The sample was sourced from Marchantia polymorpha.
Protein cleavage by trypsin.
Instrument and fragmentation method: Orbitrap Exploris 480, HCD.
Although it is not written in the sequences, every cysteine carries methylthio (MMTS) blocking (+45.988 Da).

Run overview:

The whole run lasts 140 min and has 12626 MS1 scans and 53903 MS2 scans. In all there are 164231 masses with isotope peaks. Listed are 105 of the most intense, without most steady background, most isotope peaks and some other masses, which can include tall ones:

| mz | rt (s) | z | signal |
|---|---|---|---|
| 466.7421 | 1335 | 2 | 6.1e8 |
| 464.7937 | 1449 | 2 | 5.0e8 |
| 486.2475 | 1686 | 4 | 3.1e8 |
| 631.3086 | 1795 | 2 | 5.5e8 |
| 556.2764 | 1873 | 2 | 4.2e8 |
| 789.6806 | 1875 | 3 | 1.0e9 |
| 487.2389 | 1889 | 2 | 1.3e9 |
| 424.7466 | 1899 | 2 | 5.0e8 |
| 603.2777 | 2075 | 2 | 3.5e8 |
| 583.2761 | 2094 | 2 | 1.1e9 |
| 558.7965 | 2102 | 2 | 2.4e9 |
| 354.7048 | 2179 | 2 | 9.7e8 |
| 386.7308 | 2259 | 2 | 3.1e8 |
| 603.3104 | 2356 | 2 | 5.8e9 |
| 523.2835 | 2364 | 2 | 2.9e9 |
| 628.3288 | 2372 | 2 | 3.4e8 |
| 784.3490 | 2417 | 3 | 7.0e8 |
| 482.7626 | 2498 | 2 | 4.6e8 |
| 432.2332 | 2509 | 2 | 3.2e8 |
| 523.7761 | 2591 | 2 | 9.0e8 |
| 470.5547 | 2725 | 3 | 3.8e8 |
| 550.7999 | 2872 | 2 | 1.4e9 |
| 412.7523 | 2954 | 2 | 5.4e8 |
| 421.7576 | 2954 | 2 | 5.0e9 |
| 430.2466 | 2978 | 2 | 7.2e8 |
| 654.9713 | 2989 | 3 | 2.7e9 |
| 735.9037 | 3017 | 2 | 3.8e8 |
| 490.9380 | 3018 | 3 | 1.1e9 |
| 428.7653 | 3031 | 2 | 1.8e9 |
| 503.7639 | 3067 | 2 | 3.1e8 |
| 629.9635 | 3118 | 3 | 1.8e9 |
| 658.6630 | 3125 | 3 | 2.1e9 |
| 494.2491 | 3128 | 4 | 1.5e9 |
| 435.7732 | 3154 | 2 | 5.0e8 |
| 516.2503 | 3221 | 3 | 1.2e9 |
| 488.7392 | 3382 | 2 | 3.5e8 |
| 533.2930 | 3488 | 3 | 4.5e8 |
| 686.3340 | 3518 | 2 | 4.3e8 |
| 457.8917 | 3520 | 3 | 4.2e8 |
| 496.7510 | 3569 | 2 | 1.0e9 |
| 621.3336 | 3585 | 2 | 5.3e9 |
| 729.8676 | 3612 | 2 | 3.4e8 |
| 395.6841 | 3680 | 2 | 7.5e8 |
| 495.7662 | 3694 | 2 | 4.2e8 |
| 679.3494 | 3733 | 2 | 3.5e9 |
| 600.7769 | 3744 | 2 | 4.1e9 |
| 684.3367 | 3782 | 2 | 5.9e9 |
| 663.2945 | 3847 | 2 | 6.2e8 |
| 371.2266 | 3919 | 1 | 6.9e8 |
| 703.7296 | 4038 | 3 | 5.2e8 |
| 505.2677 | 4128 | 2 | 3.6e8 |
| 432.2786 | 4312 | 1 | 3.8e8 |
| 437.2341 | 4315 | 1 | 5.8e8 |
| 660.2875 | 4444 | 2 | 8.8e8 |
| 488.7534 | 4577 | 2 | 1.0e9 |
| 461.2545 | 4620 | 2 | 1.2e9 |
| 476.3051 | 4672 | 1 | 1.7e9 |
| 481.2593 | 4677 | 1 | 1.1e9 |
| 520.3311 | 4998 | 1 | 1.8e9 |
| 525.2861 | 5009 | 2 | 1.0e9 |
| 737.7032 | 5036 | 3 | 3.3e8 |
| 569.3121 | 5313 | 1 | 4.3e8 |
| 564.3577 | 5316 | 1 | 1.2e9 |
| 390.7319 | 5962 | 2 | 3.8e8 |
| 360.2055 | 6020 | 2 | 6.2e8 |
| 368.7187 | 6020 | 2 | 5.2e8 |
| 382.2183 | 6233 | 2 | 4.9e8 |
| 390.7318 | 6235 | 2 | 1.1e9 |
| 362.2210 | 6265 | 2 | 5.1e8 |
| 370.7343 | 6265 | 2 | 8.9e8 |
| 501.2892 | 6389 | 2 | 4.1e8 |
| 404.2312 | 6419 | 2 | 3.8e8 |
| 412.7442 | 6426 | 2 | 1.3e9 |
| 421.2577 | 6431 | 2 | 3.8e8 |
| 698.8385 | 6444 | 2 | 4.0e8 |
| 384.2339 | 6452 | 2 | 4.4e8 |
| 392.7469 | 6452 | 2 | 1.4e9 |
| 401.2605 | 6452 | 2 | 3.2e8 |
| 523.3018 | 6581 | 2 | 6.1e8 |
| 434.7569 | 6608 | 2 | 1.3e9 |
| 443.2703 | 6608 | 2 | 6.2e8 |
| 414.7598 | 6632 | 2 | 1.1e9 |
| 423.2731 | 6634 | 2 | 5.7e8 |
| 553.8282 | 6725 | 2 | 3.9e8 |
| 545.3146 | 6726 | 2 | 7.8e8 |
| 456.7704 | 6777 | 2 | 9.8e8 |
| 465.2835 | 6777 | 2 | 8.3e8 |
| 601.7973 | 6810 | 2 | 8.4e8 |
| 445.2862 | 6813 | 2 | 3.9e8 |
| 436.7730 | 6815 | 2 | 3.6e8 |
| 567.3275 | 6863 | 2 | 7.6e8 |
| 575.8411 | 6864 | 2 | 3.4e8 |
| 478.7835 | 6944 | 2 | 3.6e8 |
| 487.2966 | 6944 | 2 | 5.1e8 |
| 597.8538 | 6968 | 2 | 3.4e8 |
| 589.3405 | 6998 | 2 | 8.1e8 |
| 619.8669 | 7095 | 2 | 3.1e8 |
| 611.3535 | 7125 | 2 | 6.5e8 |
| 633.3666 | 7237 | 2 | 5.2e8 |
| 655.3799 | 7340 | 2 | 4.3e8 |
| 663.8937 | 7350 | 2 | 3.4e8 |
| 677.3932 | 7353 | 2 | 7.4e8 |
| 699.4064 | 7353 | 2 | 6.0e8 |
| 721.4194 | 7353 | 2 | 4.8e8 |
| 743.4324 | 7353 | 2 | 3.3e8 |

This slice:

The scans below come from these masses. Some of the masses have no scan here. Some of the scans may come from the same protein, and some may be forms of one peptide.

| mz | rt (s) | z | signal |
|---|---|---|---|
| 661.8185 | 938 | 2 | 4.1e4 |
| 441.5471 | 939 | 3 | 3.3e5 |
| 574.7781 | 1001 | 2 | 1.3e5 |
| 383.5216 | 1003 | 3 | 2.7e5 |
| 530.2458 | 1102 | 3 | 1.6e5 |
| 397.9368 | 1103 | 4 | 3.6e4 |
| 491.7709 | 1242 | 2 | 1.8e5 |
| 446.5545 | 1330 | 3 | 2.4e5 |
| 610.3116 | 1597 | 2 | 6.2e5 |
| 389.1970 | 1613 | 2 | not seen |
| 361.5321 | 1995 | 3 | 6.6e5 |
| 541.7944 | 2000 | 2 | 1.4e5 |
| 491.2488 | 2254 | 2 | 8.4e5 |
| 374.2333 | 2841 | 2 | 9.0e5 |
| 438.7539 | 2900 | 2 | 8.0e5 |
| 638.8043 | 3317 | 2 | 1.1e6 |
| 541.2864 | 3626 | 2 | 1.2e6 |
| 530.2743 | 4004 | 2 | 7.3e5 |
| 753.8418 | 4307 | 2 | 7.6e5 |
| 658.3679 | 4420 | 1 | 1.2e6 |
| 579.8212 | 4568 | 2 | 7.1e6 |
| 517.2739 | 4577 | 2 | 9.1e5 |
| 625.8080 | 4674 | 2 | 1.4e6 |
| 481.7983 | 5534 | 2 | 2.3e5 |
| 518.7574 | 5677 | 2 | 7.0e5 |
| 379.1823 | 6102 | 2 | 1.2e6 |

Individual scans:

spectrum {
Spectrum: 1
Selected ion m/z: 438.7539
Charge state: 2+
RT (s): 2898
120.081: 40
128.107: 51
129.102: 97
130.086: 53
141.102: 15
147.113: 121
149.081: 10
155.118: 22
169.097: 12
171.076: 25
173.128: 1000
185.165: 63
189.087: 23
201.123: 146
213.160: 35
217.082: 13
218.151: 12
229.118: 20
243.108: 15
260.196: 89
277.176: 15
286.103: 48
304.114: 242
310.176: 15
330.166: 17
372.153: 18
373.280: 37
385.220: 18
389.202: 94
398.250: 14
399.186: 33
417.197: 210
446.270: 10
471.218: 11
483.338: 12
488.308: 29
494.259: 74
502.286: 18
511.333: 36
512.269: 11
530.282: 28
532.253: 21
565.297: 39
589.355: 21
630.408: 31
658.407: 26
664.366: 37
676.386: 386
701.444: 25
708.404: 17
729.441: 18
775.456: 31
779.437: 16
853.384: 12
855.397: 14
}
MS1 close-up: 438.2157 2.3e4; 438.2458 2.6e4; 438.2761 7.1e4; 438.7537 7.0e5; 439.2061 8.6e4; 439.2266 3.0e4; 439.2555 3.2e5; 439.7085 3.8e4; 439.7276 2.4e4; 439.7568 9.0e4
Candidate sequences:
- TVSTDLIK [99%]
From: Uncharacterized protein (MARPO_0090s0030, A0A2R6WHG7)
Marked peaks: 129.102 (y(1)-H2O), 130.086 (y(1)-NH3), 147.113 (y(1)), 171.076 (int ST-H2O), 173.128 (a(2)), 189.087 (int ST), 201.123 (b(2)), 217.082 (int TD), 229.118 (int DL), 260.196 (y(2)), 286.103 (int STD-H2O), 304.114 (int STD), 330.166 (int TDL), 373.280 (y(3)), 389.202 (b(4)), 417.197 (int STDL), 488.308 (y(4)), 589.355 (y(5)), 676.386 (y(6)), 775.456 (y(7))

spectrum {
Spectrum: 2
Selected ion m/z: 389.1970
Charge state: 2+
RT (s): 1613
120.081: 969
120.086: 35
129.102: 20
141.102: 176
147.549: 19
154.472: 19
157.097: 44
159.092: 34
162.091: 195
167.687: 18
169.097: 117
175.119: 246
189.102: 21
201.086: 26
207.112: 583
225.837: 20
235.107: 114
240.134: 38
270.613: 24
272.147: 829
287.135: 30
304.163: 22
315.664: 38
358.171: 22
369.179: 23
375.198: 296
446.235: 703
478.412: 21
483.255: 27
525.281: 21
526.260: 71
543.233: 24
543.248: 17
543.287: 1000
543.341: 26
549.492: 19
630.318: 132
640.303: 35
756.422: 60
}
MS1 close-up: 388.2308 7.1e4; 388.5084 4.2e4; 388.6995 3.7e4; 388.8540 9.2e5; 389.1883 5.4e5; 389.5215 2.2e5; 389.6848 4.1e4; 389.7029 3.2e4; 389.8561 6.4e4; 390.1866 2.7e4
Candidate sequences:
- FSPAAER [99%]
From: Uncharacterized protein (MARPO_0090s0030, A0A2R6WHG7)
Marked peaks: 120.081 (imm F), 141.102 (int PA-CO), 169.097 (int PA), 175.119 (y(1)), 201.086 (int AE), 207.112 (a(2)), 235.107 (b(2)), 240.134 (int PAA), 272.147 (y(5)++), 287.135 (y(2)-NH3), 304.163 (y(2)), 315.664 (y(6)++), 358.171 (y(3)-NH3), 369.179 (int PAAE), 375.198 (y(3)), 446.235 (y(4)), 525.281 (y(5)-H2O), 526.260 (y(5)-NH3), 543.287 (y(5)), 630.318 (y(6))

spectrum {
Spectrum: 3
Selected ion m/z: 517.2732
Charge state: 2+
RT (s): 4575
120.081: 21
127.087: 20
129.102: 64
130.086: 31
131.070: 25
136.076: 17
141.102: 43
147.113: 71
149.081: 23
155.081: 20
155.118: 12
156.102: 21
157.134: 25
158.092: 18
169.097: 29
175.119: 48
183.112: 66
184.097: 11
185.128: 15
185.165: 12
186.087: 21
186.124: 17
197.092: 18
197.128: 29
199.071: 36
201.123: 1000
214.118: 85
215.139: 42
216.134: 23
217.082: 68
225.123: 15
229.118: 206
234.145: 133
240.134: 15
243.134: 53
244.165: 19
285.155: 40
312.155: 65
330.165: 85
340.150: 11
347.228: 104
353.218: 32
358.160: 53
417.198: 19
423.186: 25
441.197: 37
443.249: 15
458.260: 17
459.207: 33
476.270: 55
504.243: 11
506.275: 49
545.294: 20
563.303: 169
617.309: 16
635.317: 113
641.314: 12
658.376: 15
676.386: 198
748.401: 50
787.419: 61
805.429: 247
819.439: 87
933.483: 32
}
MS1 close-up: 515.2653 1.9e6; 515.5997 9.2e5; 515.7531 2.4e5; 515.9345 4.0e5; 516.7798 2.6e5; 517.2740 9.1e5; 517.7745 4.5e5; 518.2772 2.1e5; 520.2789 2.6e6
Candidate sequences:
- DLELSELSK [99%]
From: Uncharacterized protein (MARPO_0090s0030, A0A2R6WHG7)
Marked peaks: 129.102 (y(1)-H2O), 130.086 (y(1)-NH3), 147.113 (y(1)), 199.071 (int SE-H2O), 201.123 (a(2)), 215.139 (int LE-CO), 216.134 (y(2)-H2O), 217.082 (int SE), 225.123 (int LE-H2O), 229.118 (b(2)), 234.145 (y(2)), 243.134 (int LE), 330.165 (a(3)), 340.150 (b(3)-H2O), 347.228 (y(3)), 358.160 (b(3)), 417.198 (int SELS), 443.249 (int LELS), 458.260 (y(4)-H2O), 459.207 (int ELSE), 476.270 (y(4)), 545.294 (y(5)-H2O), 563.303 (y(5)), 658.376 (y(6)-H2O), 676.386 (y(6)), 787.419 (y(7)-H2O), 805.429 (y(7))

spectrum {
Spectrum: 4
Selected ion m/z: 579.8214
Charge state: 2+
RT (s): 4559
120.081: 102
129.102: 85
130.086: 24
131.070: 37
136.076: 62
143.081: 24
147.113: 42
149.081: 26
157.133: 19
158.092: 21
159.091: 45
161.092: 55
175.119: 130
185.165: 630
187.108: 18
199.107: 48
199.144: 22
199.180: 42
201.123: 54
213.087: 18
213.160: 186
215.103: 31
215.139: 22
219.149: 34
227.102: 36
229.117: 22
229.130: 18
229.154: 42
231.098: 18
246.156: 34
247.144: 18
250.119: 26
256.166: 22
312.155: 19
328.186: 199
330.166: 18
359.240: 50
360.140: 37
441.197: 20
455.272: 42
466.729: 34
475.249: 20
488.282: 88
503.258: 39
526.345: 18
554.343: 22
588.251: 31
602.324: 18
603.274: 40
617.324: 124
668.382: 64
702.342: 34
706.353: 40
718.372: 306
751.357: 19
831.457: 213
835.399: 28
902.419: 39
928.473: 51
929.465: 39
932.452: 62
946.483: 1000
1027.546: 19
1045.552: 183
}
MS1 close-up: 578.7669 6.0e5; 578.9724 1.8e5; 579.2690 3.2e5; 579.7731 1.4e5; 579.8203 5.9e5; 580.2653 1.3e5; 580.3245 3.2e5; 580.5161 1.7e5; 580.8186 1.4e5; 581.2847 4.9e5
Candidate sequences:
- IVDLTEEIAR [99%]
From: Uncharacterized protein (MARPO_0090s0030, A0A2R6WHG7)
Marked peaks: 158.092 (y(1)-NH3), 175.119 (y(1)), 185.165 (a(2)), 187.108 (int VD-CO), 201.123 (int DL-CO), 213.087 (int TE-H2O), 213.160 (b(2)), 215.103 (int VD), 215.139 (int LT), 229.117 (int DL), 229.130 (y(2)-NH3), 231.098 (int TE), 246.156 (y(2)), 312.155 (int DLT-H2O), 328.186 (b(3)), 330.166 (int DLT), 359.240 (y(3)), 360.140 (int TEE), 488.282 (y(4)), 617.324 (y(5)), 718.372 (y(6)), 831.457 (y(7)), 928.473 (y(8)-H2O), 929.465 (y(8)-NH3), 946.483 (y(8)), 1027.546 (y(9)-H2O), 1045.552 (y(9))

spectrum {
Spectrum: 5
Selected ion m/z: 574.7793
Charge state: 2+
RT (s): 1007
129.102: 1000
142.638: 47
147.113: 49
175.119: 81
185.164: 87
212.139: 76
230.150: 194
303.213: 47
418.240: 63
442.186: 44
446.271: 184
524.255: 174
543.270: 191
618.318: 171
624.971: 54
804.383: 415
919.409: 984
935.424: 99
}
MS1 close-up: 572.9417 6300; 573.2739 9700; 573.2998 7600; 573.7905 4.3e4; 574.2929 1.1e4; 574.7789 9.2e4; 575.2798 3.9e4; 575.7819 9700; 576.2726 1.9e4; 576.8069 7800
Candidate sequences:
- TKDGEGDIASR [99%]
From: Uncharacterized protein (MARPO_0090s0030, A0A2R6WHG7)
Marked peaks: 175.119 (y(1)), 212.139 (b(2)-H2O), 230.150 (b(2)), 446.271 (y(4)), 524.255 (y(10)++), 618.318 (y(6)), 804.383 (y(8)), 919.409 (y(9))

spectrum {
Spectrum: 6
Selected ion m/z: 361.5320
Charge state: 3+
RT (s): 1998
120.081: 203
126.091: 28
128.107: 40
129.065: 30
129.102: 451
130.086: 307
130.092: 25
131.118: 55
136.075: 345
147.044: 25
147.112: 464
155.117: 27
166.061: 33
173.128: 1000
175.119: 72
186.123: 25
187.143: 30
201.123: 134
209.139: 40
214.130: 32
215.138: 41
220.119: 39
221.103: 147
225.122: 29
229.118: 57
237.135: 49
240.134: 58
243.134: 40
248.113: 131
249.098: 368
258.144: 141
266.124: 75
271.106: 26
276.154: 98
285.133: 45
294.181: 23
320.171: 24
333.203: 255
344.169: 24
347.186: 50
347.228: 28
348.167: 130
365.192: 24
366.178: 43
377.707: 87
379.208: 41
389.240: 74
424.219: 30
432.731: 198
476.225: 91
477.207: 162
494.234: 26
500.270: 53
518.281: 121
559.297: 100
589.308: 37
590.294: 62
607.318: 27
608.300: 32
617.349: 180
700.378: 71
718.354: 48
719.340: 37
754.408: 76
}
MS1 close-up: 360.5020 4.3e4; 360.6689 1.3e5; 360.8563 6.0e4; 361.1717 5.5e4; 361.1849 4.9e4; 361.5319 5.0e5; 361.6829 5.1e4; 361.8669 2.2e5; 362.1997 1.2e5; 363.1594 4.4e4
Candidate sequences:
- SLQHVELEK [99%]
From: Uncharacterized protein (MARPO_0090s0030, A0A2R6WHG7)
Marked peaks: 129.102 (y(1)-H2O), 130.086 (y(1)-NH3), 147.112 (y(1)), 173.128 (a(2)), 201.123 (b(2)), 209.139 (int HV-CO), 215.138 (int EL-CO), 225.122 (int EL-H2O), 229.118 (int VE), 237.135 (int HV), 243.134 (int EL), 258.144 (y(2)-H2O), 266.124 (int QH), 276.154 (y(2)), 348.167 (int HVE-H2O), 365.192 (int QHV), 366.178 (int HVE), 377.707 (y(6)++), 379.208 (int LQH), 389.240 (y(3)), 432.731 (y(7)-H2O++), 494.234 (int QHVE), 500.270 (y(4)-H2O), 518.281 (y(4)), 617.349 (y(5)), 754.408 (y(6))

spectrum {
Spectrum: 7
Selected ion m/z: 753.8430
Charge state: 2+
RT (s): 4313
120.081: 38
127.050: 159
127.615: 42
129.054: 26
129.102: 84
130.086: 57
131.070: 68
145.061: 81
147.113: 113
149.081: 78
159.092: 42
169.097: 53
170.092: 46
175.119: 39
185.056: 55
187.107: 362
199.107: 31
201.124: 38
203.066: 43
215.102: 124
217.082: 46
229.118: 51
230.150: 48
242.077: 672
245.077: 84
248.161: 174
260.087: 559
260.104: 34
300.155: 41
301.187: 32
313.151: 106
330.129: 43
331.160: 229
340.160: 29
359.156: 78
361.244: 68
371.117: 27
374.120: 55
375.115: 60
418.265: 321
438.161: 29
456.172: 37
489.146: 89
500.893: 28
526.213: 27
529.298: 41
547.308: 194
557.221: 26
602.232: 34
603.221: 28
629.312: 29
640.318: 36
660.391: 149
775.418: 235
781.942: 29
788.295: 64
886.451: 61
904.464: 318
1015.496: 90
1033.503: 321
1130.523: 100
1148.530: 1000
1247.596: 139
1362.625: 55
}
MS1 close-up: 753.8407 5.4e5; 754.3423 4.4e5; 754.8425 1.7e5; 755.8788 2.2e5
Candidate sequences:
- GSDVDEEDLEGLTK [99%]
From: Fungal lipase-type domain-containing protein (AXG93_2507s1080, A0A176W815)
Marked peaks: 127.050 (b(2)-H2O), 129.102 (y(1)-H2O), 130.086 (y(1)-NH3), 145.061 (b(2)), 147.113 (y(1)), 185.056 (int SD-H2O), 187.107 (int DV-CO), 201.124 (int DL-CO), 203.066 (int SD), 215.102 (int DV), 217.082 (int DE-CO), 229.118 (int DL), 230.150 (y(2)-H2O), 242.077 (b(3)-H2O), 245.077 (int DE), 248.161 (y(2)), 260.087 (b(3)), 300.155 (int LEG), 330.129 (int DVD), 331.160 (a(4)), 359.156 (b(4)), 361.244 (y(3)), 374.120 (int DEE), 418.265 (y(4)), 456.172 (b(5)-H2O), 489.146 (int DEED), 529.298 (y(5)-H2O), 547.308 (y(5)), 603.221 (b(6)), 660.391 (y(6)), 775.418 (y(7)), 886.451 (y(8)-H2O), 904.464 (y(8)), 1015.496 (y(9)-H2O), 1033.503 (y(9)), 1130.523 (y(10)-H2O), 1148.530 (y(10)), 1247.596 (y(11)), 1362.625 (y(12))

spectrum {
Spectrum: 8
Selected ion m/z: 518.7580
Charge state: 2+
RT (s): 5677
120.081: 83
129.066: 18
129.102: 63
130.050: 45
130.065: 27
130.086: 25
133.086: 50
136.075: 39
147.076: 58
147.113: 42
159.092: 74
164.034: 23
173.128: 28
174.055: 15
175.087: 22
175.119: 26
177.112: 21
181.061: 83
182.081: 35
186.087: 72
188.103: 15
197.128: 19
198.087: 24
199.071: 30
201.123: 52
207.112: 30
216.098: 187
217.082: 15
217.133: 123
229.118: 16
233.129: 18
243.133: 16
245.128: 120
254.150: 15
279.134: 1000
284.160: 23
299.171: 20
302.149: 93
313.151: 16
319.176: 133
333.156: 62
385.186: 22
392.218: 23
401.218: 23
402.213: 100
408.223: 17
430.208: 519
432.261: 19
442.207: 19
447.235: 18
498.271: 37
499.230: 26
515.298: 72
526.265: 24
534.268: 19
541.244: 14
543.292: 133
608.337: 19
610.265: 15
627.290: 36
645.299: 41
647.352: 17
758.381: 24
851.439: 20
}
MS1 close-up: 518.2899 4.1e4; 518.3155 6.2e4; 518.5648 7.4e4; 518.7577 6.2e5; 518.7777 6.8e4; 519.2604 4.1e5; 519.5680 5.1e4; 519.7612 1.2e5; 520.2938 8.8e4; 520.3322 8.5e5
Candidate sequences:
- SQPFGQIPY [98%]
From: glutathione transferase (AXG93_412s1020, A0A176VP93)
Marked peaks: 120.081 (imm F), 136.075 (imm Y), 182.081 (y(1)), 188.103 (a(2)), 198.087 (b(2)-H2O), 199.071 (b(2)-NH3), 216.098 (b(2)), 279.134 (y(2)), 299.171 (int GQI), 302.149 (int PFG), 313.151 (b(3)), 333.156 (int FGQ), 392.218 (y(3)), 430.208 (int QPFG), 442.207 (b(4)-H2O), 499.230 (b(5)-H2O), 543.292 (int PFGQI), 627.290 (b(6)-H2O), 645.299 (b(6)), 758.381 (b(7))

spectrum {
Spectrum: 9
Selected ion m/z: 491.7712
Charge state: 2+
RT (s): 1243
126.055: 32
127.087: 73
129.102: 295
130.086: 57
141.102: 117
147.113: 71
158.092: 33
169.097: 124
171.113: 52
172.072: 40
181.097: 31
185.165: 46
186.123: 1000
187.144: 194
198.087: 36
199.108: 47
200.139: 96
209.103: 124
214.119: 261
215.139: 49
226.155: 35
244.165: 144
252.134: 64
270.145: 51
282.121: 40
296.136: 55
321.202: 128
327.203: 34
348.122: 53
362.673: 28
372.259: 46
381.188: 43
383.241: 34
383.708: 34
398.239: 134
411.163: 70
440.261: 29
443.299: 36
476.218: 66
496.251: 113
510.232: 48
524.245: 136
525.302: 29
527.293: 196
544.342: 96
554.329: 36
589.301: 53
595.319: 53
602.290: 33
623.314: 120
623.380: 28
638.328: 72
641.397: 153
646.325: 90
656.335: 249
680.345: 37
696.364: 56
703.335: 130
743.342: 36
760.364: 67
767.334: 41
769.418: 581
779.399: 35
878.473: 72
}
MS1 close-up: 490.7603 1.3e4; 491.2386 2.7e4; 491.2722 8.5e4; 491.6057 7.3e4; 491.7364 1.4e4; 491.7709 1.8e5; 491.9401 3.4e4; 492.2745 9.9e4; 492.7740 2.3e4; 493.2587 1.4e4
Candidate sequences:
- NVIESGHVK [90%]
From: DUF538 family protein (AXG93_411s1170, A0A176VHA3)
Marked peaks: 129.102 (y(1)-H2O), 130.086 (y(1)-NH3), 147.113 (y(1)), 186.123 (a(2)), 214.119 (b(2)), 282.121 (int SGH), 327.203 (b(3)), 381.188 (int SGHV), 383.241 (y(3)), 411.163 (int ESGH), 440.261 (y(4)), 527.293 (y(5)), 638.328 (y(6)-H2O), 656.335 (y(6)), 769.418 (y(7))

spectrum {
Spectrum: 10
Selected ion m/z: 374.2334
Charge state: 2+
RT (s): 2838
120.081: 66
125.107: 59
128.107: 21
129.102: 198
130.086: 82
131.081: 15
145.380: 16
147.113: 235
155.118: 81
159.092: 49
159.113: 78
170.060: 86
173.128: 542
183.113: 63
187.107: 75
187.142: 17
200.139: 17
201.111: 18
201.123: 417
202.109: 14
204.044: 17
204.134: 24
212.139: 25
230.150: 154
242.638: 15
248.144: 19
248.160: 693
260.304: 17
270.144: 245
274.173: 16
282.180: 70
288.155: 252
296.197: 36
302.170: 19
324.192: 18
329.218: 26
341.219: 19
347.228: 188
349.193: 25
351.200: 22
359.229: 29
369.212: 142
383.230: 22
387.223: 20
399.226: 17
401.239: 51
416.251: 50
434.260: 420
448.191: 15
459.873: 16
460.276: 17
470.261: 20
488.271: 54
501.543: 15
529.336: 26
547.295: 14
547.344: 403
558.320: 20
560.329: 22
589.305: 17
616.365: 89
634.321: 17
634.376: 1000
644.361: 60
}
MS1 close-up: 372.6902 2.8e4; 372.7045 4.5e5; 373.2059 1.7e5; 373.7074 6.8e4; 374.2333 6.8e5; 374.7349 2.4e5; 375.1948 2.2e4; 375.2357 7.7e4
Candidate sequences:
- LSLSVTK [98%]
From: Uncharacterized protein (MARPO_0090s0030, A0A2R6WHG7)
Marked peaks: 129.102 (y(1)-H2O), 130.086 (y(1)-NH3), 147.113 (y(1)), 159.113 (int SV-CO), 173.128 (a(2)), 183.113 (b(2)-H2O), 187.107 (int SV), 201.123 (b(2)), 230.150 (y(2)-H2O), 248.160 (y(2)), 270.144 (int SLS-H2O), 274.173 (y(5)++), 288.155 (int SLS), 296.197 (b(3)-H2O), 329.218 (y(3)-H2O), 347.228 (y(3)), 383.230 (b(4)-H2O), 387.223 (int SLSV), 401.239 (b(4)), 416.251 (y(4)-H2O), 434.260 (y(4)), 529.336 (y(5)-H2O), 547.344 (y(5)), 616.365 (y(6)-H2O), 634.376 (y(6))

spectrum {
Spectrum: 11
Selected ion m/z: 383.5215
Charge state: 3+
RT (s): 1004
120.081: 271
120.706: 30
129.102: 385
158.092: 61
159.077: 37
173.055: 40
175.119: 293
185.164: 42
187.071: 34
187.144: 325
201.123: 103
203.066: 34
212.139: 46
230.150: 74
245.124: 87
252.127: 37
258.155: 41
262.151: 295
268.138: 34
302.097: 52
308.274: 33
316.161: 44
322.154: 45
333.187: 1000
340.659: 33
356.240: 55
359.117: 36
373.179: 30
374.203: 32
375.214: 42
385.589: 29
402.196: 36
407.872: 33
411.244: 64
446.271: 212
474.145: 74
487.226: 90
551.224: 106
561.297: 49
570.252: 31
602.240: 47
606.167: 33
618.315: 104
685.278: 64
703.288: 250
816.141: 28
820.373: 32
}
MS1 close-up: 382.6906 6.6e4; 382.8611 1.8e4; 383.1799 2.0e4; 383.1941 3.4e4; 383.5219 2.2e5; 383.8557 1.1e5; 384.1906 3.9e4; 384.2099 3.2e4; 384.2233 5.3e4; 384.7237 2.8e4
The same neutral mass as scan 5, at another charge and at about the same time. Shared peaks include scan 5's b(2), y(1), y(4) and y(6).
Candidate sequences:
- TKDGEGDIASR [98%]
From: Uncharacterized protein (MARPO_0090s0030, A0A2R6WHG7)
Marked peaks: 158.092 (y(1)-NH3), 159.077 (int AS), 173.055 (int DG), 175.119 (y(1)), 187.071 (int GE), 212.139 (b(2)-H2O), 230.150 (b(2)), 245.124 (y(2)-NH3), 262.151 (y(2)), 302.097 (int DGE), 316.161 (y(3)-NH3), 333.187 (y(3)), 359.117 (int DGEG), 374.203 (a(4)), 402.196 (b(4)), 446.271 (y(4)), 561.297 (y(5)), 570.252 (b(6)-H2O), 618.315 (y(6)), 685.278 (b(7)-H2O), 703.288 (b(7))

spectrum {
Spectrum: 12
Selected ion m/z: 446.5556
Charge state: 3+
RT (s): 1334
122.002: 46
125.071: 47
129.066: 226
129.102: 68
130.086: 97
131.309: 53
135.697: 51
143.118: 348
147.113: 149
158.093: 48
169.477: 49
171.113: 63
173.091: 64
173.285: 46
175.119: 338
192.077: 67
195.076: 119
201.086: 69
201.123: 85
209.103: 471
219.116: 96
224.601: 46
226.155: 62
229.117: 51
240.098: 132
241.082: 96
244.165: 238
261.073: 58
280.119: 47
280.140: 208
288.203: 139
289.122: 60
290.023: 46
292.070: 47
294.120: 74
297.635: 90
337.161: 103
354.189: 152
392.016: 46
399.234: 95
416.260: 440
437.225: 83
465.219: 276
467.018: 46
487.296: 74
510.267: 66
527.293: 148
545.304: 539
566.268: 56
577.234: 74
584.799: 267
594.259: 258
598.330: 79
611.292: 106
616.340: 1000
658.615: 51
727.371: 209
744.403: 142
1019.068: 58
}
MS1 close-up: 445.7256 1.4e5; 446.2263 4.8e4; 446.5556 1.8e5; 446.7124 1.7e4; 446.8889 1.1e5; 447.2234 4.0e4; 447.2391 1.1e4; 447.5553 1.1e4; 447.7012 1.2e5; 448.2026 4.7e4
Candidate sequences:
- AHAGQEQAEQLR [99%]
From: Uncharacterized protein (MARPO_0090s0030, A0A2R6WHG7)
Marked peaks: 129.066 (int AG), 158.093 (y(1)-NH3), 173.091 (int AE-CO), 175.119 (y(1)), 201.086 (int AE), 209.103 (b(2)), 224.601 (b(5)-NH3++), 280.140 (b(3)), 288.203 (y(2)), 289.122 (b(6)-NH3++), 297.635 (b(6)++), 337.161 (b(4)), 399.234 (y(3)-NH3), 416.260 (y(3)), 437.225 (y(7)++), 465.219 (b(5)), 527.293 (y(4)-H2O), 545.304 (y(4)), 566.268 (a(6)), 577.234 (b(6)-NH3), 594.259 (b(6)), 598.330 (y(5)-H2O), 616.340 (y(5)), 727.371 (y(6)-NH3), 744.403 (y(6))

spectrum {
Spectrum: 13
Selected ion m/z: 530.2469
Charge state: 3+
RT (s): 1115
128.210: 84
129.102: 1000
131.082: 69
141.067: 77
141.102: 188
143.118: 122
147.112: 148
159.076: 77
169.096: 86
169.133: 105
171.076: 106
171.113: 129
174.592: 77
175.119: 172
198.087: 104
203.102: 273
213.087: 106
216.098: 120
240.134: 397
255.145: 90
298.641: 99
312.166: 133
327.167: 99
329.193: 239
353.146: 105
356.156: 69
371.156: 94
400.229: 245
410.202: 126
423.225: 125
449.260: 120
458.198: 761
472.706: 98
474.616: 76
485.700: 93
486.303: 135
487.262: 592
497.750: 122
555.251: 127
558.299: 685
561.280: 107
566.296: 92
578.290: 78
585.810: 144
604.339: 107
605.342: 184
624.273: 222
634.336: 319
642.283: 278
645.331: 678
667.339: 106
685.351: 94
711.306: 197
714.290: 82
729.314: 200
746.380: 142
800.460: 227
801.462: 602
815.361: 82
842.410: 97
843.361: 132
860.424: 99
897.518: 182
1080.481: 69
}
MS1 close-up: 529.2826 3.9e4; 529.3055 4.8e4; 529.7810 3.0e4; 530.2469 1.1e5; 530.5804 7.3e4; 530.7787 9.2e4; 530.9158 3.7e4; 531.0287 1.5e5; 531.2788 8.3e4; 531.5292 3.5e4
Candidate sequences:
- ARDDPSSNTSASAGPR [99%]
From: Tim44-like domain-containing protein (AXG93_4605s1260, A0A176WM79)
Marked peaks: 131.082 (int SA-CO), 141.067 (int SA-H2O), 159.076 (int SA), 175.119 (y(1)), 198.087 (int NT-H2O), 213.087 (int DP), 216.098 (int NT), 255.145 (y(2)-NH3), 312.166 (y(3)-NH3), 329.193 (y(3)), 356.156 (b(7)-H2O++), 400.229 (y(4)), 458.198 (b(4)), 472.706 (b(9)++), 487.262 (y(5)), 555.251 (b(5)), 558.299 (y(6)), 624.273 (b(6)-H2O), 642.283 (b(6)), 645.331 (y(7)), 711.306 (b(7)-H2O), 729.314 (b(7)), 746.380 (y(8)), 815.361 (a(8)), 842.410 (y(9)-H2O), 843.361 (b(8)), 860.424 (y(9))

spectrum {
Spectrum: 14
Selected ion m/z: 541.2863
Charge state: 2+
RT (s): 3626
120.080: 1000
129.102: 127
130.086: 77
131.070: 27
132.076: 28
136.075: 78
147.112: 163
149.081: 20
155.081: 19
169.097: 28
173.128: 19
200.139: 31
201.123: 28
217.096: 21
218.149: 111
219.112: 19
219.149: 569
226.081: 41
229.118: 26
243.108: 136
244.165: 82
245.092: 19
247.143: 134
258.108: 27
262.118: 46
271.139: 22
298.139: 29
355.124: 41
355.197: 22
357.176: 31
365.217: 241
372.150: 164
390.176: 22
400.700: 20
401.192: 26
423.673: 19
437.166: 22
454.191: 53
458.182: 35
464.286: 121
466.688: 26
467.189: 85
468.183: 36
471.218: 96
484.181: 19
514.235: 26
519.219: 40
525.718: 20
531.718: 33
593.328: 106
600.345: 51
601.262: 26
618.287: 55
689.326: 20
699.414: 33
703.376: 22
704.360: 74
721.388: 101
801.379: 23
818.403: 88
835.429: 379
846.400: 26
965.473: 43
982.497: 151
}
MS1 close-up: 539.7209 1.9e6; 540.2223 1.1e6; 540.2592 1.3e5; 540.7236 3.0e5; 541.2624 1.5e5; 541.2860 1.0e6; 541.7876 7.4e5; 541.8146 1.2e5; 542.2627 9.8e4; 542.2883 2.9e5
Candidate sequences:
- VFNQEVFAK [99%]
From: DUF538 family protein (AXG93_411s1170, A0A176VHA3)
Marked peaks: 120.080 (imm F), 129.102 (y(1)-H2O), 130.086 (y(1)-NH3), 147.112 (y(1)), 200.139 (y(2)-H2O), 201.123 (y(2)-NH3), 218.149 (y(2)), 219.112 (int FA), 219.149 (a(2)), 229.118 (int EV), 243.108 (int NQ), 247.143 (b(2)), 258.108 (int QE), 262.118 (int FN), 357.176 (int QEV), 365.217 (y(3)), 372.150 (int NQE), 390.176 (int FNQ), 464.286 (y(4)), 471.218 (int NQEV), 519.219 (int FNQE), 593.328 (y(5)), 601.262 (b(5)-NH3), 618.287 (b(5)), 703.376 (y(6)-H2O), 704.360 (y(6)-NH3), 721.388 (y(6)), 818.403 (y(7)-NH3), 835.429 (y(7)), 965.473 (y(8)-NH3), 982.497 (y(8))

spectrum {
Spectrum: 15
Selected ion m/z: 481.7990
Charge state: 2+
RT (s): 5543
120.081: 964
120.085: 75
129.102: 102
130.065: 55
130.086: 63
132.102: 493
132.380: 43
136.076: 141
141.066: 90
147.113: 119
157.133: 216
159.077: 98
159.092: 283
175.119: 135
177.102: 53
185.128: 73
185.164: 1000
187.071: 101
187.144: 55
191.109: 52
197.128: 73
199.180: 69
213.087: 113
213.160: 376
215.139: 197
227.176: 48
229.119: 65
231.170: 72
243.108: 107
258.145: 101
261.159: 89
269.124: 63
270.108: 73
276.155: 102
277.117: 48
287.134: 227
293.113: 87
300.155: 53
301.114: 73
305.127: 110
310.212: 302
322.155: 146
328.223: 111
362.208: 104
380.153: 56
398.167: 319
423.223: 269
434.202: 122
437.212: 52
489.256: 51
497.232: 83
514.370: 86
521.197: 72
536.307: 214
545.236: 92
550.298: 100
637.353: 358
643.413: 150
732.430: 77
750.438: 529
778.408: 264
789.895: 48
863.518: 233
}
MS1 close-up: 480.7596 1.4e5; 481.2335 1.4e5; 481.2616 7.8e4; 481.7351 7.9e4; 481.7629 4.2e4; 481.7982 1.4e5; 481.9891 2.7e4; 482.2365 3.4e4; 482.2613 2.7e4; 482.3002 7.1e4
Candidate sequences:
- VLLTLFEK [95%]
From: glutathione transferase (AXG93_412s1020, A0A176VP93)
Marked peaks: 120.081 (imm F), 129.102 (y(1)-H2O), 130.086 (y(1)-NH3), 147.113 (y(1)), 185.164 (a(2)), 187.144 (int LT-CO), 197.128 (int LT-H2O), 199.180 (int LL-CO), 213.160 (b(2)), 215.139 (int LT), 227.176 (int LL), 258.145 (y(2)-H2O), 261.159 (int LF), 276.155 (y(2)), 277.117 (int FE), 310.212 (int LLT-H2O), 328.223 (int LLT), 362.208 (int TLF), 423.223 (y(3)), 536.307 (y(4)), 637.353 (y(5)), 732.430 (y(6)-H2O), 750.438 (y(6)), 863.518 (y(7))

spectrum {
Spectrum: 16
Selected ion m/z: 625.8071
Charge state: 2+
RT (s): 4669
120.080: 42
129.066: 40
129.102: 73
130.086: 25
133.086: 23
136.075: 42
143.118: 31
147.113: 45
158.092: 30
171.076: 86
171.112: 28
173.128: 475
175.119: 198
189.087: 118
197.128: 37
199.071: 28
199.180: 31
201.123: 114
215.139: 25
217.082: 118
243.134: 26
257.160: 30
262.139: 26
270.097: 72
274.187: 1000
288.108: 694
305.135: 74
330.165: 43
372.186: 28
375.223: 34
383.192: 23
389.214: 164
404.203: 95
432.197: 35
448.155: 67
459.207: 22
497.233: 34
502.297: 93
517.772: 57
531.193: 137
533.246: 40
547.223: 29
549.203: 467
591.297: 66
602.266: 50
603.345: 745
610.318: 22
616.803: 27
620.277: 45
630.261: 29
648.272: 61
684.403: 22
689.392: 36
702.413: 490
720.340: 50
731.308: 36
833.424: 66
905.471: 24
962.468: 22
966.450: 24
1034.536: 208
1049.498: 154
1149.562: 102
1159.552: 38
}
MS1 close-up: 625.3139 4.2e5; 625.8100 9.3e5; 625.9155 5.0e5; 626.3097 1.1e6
Candidate sequences:
- SISELESELDK as its M+1 isotope [90%]
From: Uncharacterized protein (MARPO_0090s0030, A0A2R6WHG7)
Marked peaks: 129.102 (y(1)-H2O), 130.086 (y(1)-NH3), 147.113 (y(1)), 173.128 (a(2)), 201.123 (b(2)), 262.139 (y(2)), 375.223 (y(3)), 591.297 (y(5)), 616.803 (precursor-NH3++), 720.340 (y(6)), 833.424 (y(7)), 962.468 (y(8)), 1049.498 (y(9))

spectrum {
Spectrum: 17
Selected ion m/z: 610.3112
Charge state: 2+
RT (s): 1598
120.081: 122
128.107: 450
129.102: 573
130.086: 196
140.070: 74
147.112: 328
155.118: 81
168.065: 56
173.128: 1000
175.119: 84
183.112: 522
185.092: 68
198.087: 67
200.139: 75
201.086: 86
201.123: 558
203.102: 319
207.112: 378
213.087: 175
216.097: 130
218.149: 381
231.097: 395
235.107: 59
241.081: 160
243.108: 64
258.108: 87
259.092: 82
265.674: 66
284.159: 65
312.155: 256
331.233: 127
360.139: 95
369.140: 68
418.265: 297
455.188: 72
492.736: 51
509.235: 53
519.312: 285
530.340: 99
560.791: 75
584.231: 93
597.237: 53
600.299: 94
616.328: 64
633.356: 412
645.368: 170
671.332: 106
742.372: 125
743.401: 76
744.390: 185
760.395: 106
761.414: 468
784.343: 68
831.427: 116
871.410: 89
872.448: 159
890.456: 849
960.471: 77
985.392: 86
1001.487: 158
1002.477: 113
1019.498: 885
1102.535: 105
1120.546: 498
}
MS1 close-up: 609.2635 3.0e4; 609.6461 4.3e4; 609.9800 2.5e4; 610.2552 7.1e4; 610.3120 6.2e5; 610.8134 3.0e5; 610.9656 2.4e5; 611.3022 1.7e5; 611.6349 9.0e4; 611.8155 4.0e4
Candidate sequences:
- VTEEQNTSLAK [99%]
From: Uncharacterized protein (MARPO_0090s0030, A0A2R6WHG7)
Marked peaks: 129.102 (y(1)-H2O), 130.086 (y(1)-NH3), 147.112 (y(1)), 173.128 (a(2)), 183.112 (b(2)-H2O), 198.087 (int NT-H2O), 200.139 (y(2)-H2O), 201.123 (b(2)), 203.102 (int TE-CO), 213.087 (int TE-H2O), 216.097 (int NT), 218.149 (y(2)), 231.097 (int TE), 241.081 (int EE-H2O), 243.108 (int QN), 258.108 (int EQ), 259.092 (int EE), 312.155 (b(3)-H2O), 331.233 (y(3)), 360.139 (int TEE), 418.265 (y(4)), 519.312 (y(5)), 616.328 (y(6)-NH3), 633.356 (y(6)), 743.401 (y(7)-H2O), 744.390 (y(7)-NH3), 761.414 (y(7)), 784.343 (b(7)-H2O), 872.448 (y(8)-H2O), 890.456 (y(8)), 1001.487 (y(9)-H2O), 1002.477 (b(9)), 1019.498 (y(9)), 1102.535 (y(10)-H2O), 1120.546 (y(10))

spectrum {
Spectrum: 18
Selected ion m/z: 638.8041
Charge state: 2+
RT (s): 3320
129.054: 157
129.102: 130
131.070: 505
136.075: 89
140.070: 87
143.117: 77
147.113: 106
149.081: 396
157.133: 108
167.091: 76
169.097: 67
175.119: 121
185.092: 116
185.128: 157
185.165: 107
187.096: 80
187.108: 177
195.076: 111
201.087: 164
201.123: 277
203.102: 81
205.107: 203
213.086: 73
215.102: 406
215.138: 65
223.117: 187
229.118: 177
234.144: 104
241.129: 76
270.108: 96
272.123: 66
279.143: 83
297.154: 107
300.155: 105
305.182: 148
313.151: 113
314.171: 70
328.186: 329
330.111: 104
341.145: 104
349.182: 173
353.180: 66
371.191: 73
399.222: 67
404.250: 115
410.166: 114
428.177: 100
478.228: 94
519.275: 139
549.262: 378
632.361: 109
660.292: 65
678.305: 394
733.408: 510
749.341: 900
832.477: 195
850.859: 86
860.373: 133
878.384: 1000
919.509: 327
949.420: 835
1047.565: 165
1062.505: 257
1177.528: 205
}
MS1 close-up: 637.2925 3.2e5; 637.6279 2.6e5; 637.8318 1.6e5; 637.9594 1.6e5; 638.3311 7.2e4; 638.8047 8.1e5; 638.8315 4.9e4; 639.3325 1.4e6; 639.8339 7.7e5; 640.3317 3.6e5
Candidate sequences:
- VDLAEAEAESSR [99%]
From: Uncharacterized protein (MARPO_0090s0030, A0A2R6WHG7)
Marked peaks: 157.133 (int LA-CO), 175.119 (y(1)), 185.128 (int LA), 187.108 (a(2)), 201.087 (int AE), 201.123 (int DL-CO), 215.102 (b(2)), 229.118 (int DL), 272.123 (int AEA), 300.155 (int DLA), 314.171 (int LAE), 328.186 (b(3)), 349.182 (y(3)), 399.222 (b(4)), 478.228 (y(4)), 549.262 (y(5)), 660.292 (y(6)-H2O), 678.305 (y(6)), 749.341 (y(7)), 860.373 (y(8)-H2O), 878.384 (y(8)), 949.420 (y(9)), 1062.505 (y(10)), 1177.528 (y(11))
Another precursor seems to contribute: ETGASVTLDVASK [z=2] - 147.113 (y(1)), 234.144 (y(2)), 305.182 (y(3)), 404.250 (y(4)), 519.275 (y(5)), 632.361 (y(6)), 733.408 (y(7)), 832.477 (y(8)), 919.509 (y(9)), 1047.565 (y(11))

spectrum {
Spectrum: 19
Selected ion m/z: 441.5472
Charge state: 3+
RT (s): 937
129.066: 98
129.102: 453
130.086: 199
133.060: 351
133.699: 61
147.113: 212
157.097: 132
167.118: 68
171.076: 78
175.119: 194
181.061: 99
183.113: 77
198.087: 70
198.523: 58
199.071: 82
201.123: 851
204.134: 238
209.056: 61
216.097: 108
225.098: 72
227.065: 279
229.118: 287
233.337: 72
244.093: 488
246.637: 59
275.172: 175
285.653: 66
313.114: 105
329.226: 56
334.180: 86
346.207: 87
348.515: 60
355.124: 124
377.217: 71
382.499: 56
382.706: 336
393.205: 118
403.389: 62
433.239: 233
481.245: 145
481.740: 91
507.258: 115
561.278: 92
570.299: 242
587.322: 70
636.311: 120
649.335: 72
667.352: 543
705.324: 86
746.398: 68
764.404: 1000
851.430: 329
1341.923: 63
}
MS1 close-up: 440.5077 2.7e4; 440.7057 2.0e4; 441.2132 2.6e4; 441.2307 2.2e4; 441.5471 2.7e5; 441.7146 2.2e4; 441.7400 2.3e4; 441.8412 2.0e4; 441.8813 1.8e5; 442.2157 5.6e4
Candidate sequences:
- VEDQSPPHSAAGK [99%]
From: peptidylprolyl isomerase (AXG93_1865s1060, A0A176WGP3)
Marked peaks: 129.066 (int AG), 129.102 (y(1)-H2O), 130.086 (y(1)-NH3), 147.113 (y(1)), 198.087 (int QS-H2O), 201.123 (a(2)), 204.134 (y(2)), 216.097 (int QS), 225.098 (int HS), 229.118 (b(2)), 244.093 (int DQ), 275.172 (y(3)), 285.653 (y(6)++), 334.180 (y(7)++), 346.207 (y(4)), 382.706 (y(8)++), 433.239 (y(5)), 481.245 (y(10)-H2O++), 481.740 (y(10)-NH3++), 561.278 (int PPHSAA), 570.299 (y(6)), 649.335 (y(7)-H2O), 667.352 (y(7)), 746.398 (y(8)-H2O), 764.404 (y(8)), 851.430 (y(9))

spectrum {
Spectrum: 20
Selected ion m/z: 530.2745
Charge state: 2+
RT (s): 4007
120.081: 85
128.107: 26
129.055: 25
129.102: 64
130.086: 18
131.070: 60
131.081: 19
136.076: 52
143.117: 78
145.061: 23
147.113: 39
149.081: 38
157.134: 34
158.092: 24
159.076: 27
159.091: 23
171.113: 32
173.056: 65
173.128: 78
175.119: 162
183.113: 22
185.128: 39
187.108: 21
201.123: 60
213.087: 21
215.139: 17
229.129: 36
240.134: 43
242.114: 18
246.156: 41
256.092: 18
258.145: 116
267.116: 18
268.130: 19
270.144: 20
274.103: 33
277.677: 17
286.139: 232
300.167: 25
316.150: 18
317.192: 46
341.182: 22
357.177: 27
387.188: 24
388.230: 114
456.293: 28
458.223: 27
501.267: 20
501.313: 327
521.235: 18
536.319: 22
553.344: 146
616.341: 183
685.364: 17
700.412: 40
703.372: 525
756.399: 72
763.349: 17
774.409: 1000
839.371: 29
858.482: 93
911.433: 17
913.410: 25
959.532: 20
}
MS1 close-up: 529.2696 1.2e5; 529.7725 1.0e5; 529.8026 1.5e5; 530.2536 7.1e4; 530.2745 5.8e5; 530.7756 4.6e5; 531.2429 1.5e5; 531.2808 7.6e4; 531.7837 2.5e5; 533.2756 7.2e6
Candidate sequences:
- DGIASDLAAAR [99%]
From: Uncharacterized protein (MARPO_0090s0030, A0A2R6WHG7)
Marked peaks: 131.081 (int AS-CO), 143.117 (int GI-CO), 145.061 (a(2)), 157.134 (int IA-CO), 158.092 (y(1)-NH3), 159.076 (int AS), 171.113 (int GI), 173.056 (b(2)), 175.119 (y(1)), 185.128 (int IA), 229.129 (y(2)-NH3), 246.156 (y(2)), 256.092 (int ASD-H2O), 258.145 (a(3)), 268.130 (b(3)-H2O), 274.103 (int ASD), 286.139 (b(3)), 300.167 (y(3)-NH3), 316.150 (int SDL), 317.192 (y(3)), 357.177 (b(4)), 387.188 (int IASD), 388.230 (y(4)), 501.313 (y(5)), 616.341 (y(6)), 685.364 (y(7)-H2O), 703.372 (y(7)), 756.399 (y(8)-H2O), 774.409 (y(8))

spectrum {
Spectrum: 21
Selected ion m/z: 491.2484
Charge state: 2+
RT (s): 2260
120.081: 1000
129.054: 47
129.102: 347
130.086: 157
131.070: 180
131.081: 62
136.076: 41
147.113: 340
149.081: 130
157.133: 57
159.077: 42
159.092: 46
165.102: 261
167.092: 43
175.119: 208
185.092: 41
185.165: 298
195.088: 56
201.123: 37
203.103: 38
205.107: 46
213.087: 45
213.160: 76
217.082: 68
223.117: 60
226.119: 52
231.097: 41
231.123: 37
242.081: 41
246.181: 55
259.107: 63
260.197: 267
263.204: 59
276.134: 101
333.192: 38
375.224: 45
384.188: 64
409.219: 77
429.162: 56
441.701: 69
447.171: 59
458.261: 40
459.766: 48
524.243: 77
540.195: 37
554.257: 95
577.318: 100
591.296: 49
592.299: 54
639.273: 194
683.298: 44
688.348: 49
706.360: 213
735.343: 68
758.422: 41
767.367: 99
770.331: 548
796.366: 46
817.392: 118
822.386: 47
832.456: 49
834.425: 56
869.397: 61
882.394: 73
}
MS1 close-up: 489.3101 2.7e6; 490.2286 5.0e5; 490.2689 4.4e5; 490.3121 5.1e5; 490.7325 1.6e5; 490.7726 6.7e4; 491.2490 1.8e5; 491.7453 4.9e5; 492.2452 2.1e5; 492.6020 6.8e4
Candidate sequences:
- FQETTDIK [95%]
From: Uncharacterized protein (MARPO_0090s0030, A0A2R6WHG7)
Marked peaks: 120.081 (imm F), 129.102 (y(1)-H2O), 130.086 (y(1)-NH3), 147.113 (y(1)), 259.107 (b(2)-NH3), 260.197 (y(2)), 276.134 (b(2)), 375.224 (y(3)), 447.171 (int ETTD), 458.261 (y(4)-H2O), 577.318 (y(5)), 688.348 (y(6)-H2O), 706.360 (y(6)), 817.392 (y(7)-NH3), 834.425 (y(7))
Another precursor seems to contribute: LVSEYTDR [z=2] - 175.119 (y(1)), 213.160 (b(2)), 554.257 (y(4)), 592.299 (b(5)), 683.298 (y(5)), 770.331 (y(6)), 869.397 (y(7))

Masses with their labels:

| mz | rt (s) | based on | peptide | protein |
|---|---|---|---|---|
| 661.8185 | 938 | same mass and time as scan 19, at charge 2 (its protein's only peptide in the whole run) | VEDQSPPHSAAGK | peptidylprolyl isomerase (A0A176WGP3) (rests on one peptide) |
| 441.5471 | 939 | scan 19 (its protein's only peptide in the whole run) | VEDQSPPHSAAGK | peptidylprolyl isomerase (A0A176WGP3) (rests on one peptide) |
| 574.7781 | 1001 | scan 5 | TKDGEGDIASR | Uncharacterized protein (A0A2R6WHG7) |
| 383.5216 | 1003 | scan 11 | TKDGEGDIASR | Uncharacterized protein (A0A2R6WHG7) |
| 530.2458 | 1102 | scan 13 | ARDDPSSNTSASAGPR | Tim44-like domain-containing protein (A0A176WM79) |
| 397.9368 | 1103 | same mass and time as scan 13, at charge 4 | ARDDPSSNTSASAGPR | Tim44-like domain-containing protein (A0A176WM79) |
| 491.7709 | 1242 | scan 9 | NVIESGHVK | DUF538 family protein (A0A176VHA3) |
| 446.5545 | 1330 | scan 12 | AHAGQEQAEQLR | Uncharacterized protein (A0A2R6WHG7) |
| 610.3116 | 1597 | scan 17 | VTEEQNTSLAK | Uncharacterized protein (A0A2R6WHG7) |
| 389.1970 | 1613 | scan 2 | FSPAAER | Uncharacterized protein (A0A2R6WHG7) |
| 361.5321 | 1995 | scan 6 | SLQHVELEK | Uncharacterized protein (A0A2R6WHG7) |
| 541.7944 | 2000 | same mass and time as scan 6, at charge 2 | SLQHVELEK | Uncharacterized protein (A0A2R6WHG7) |
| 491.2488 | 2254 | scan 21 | FQETTDIK | Uncharacterized protein (A0A2R6WHG7) |
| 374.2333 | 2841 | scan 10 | LSLSVTK | Uncharacterized protein (A0A2R6WHG7) |
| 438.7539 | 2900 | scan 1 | TVSTDLIK | Uncharacterized protein (A0A2R6WHG7) |
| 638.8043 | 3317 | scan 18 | VDLAEAEAESSR | Uncharacterized protein (A0A2R6WHG7) |
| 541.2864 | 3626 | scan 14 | VFNQEVFAK | DUF538 family protein (A0A176VHA3) |
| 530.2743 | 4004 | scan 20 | DGIASDLAAAR | Uncharacterized protein (A0A2R6WHG7) |
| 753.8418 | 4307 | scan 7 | GSDVDEEDLEGLTK | Fungal lipase-type domain-containing protein (A0A176W815) |
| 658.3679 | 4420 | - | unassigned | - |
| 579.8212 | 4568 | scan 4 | IVDLTEEIAR | Uncharacterized protein (A0A2R6WHG7) |
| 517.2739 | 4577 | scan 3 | DLELSELSK | Uncharacterized protein (A0A2R6WHG7) |
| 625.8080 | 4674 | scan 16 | SISELESELDK as its M+1 isotope | Uncharacterized protein (A0A2R6WHG7) |
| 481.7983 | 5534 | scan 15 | VLLTLFEK | glutathione transferase (A0A176VP93) |
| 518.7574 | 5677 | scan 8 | SQPFGQIPY | glutathione transferase (A0A176VP93) |
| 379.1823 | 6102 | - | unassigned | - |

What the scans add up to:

- Scans 1, 2, 3, 4, 5, 6, 10, 11, 12, 16, 17, 18, 20 and 21: 13 peptides of Uncharacterized protein (MARPO_0090s0030, A0A2R6WHG7). These scans cover residues 240-247, 400-408, 643-653, 672-682, 1255-1265, 1331-1340, 1381-1391, 1598-1609, 2029-2035, 2377-2384, 2542-2553, 2786-2794 and 3339-3345 of its 3466 residues.
- Scans 8 and 15: 2 peptides of glutathione transferase (AXG93_412s1020, A0A176VP93). These scans cover residues 17-24 and 49-57 of its 217 residues.
- Scans 9 and 14: 2 peptides of DUF538 family protein (AXG93_411s1170, A0A176VHA3). These scans cover residues 185-193 and 273-281 of its 283 residues.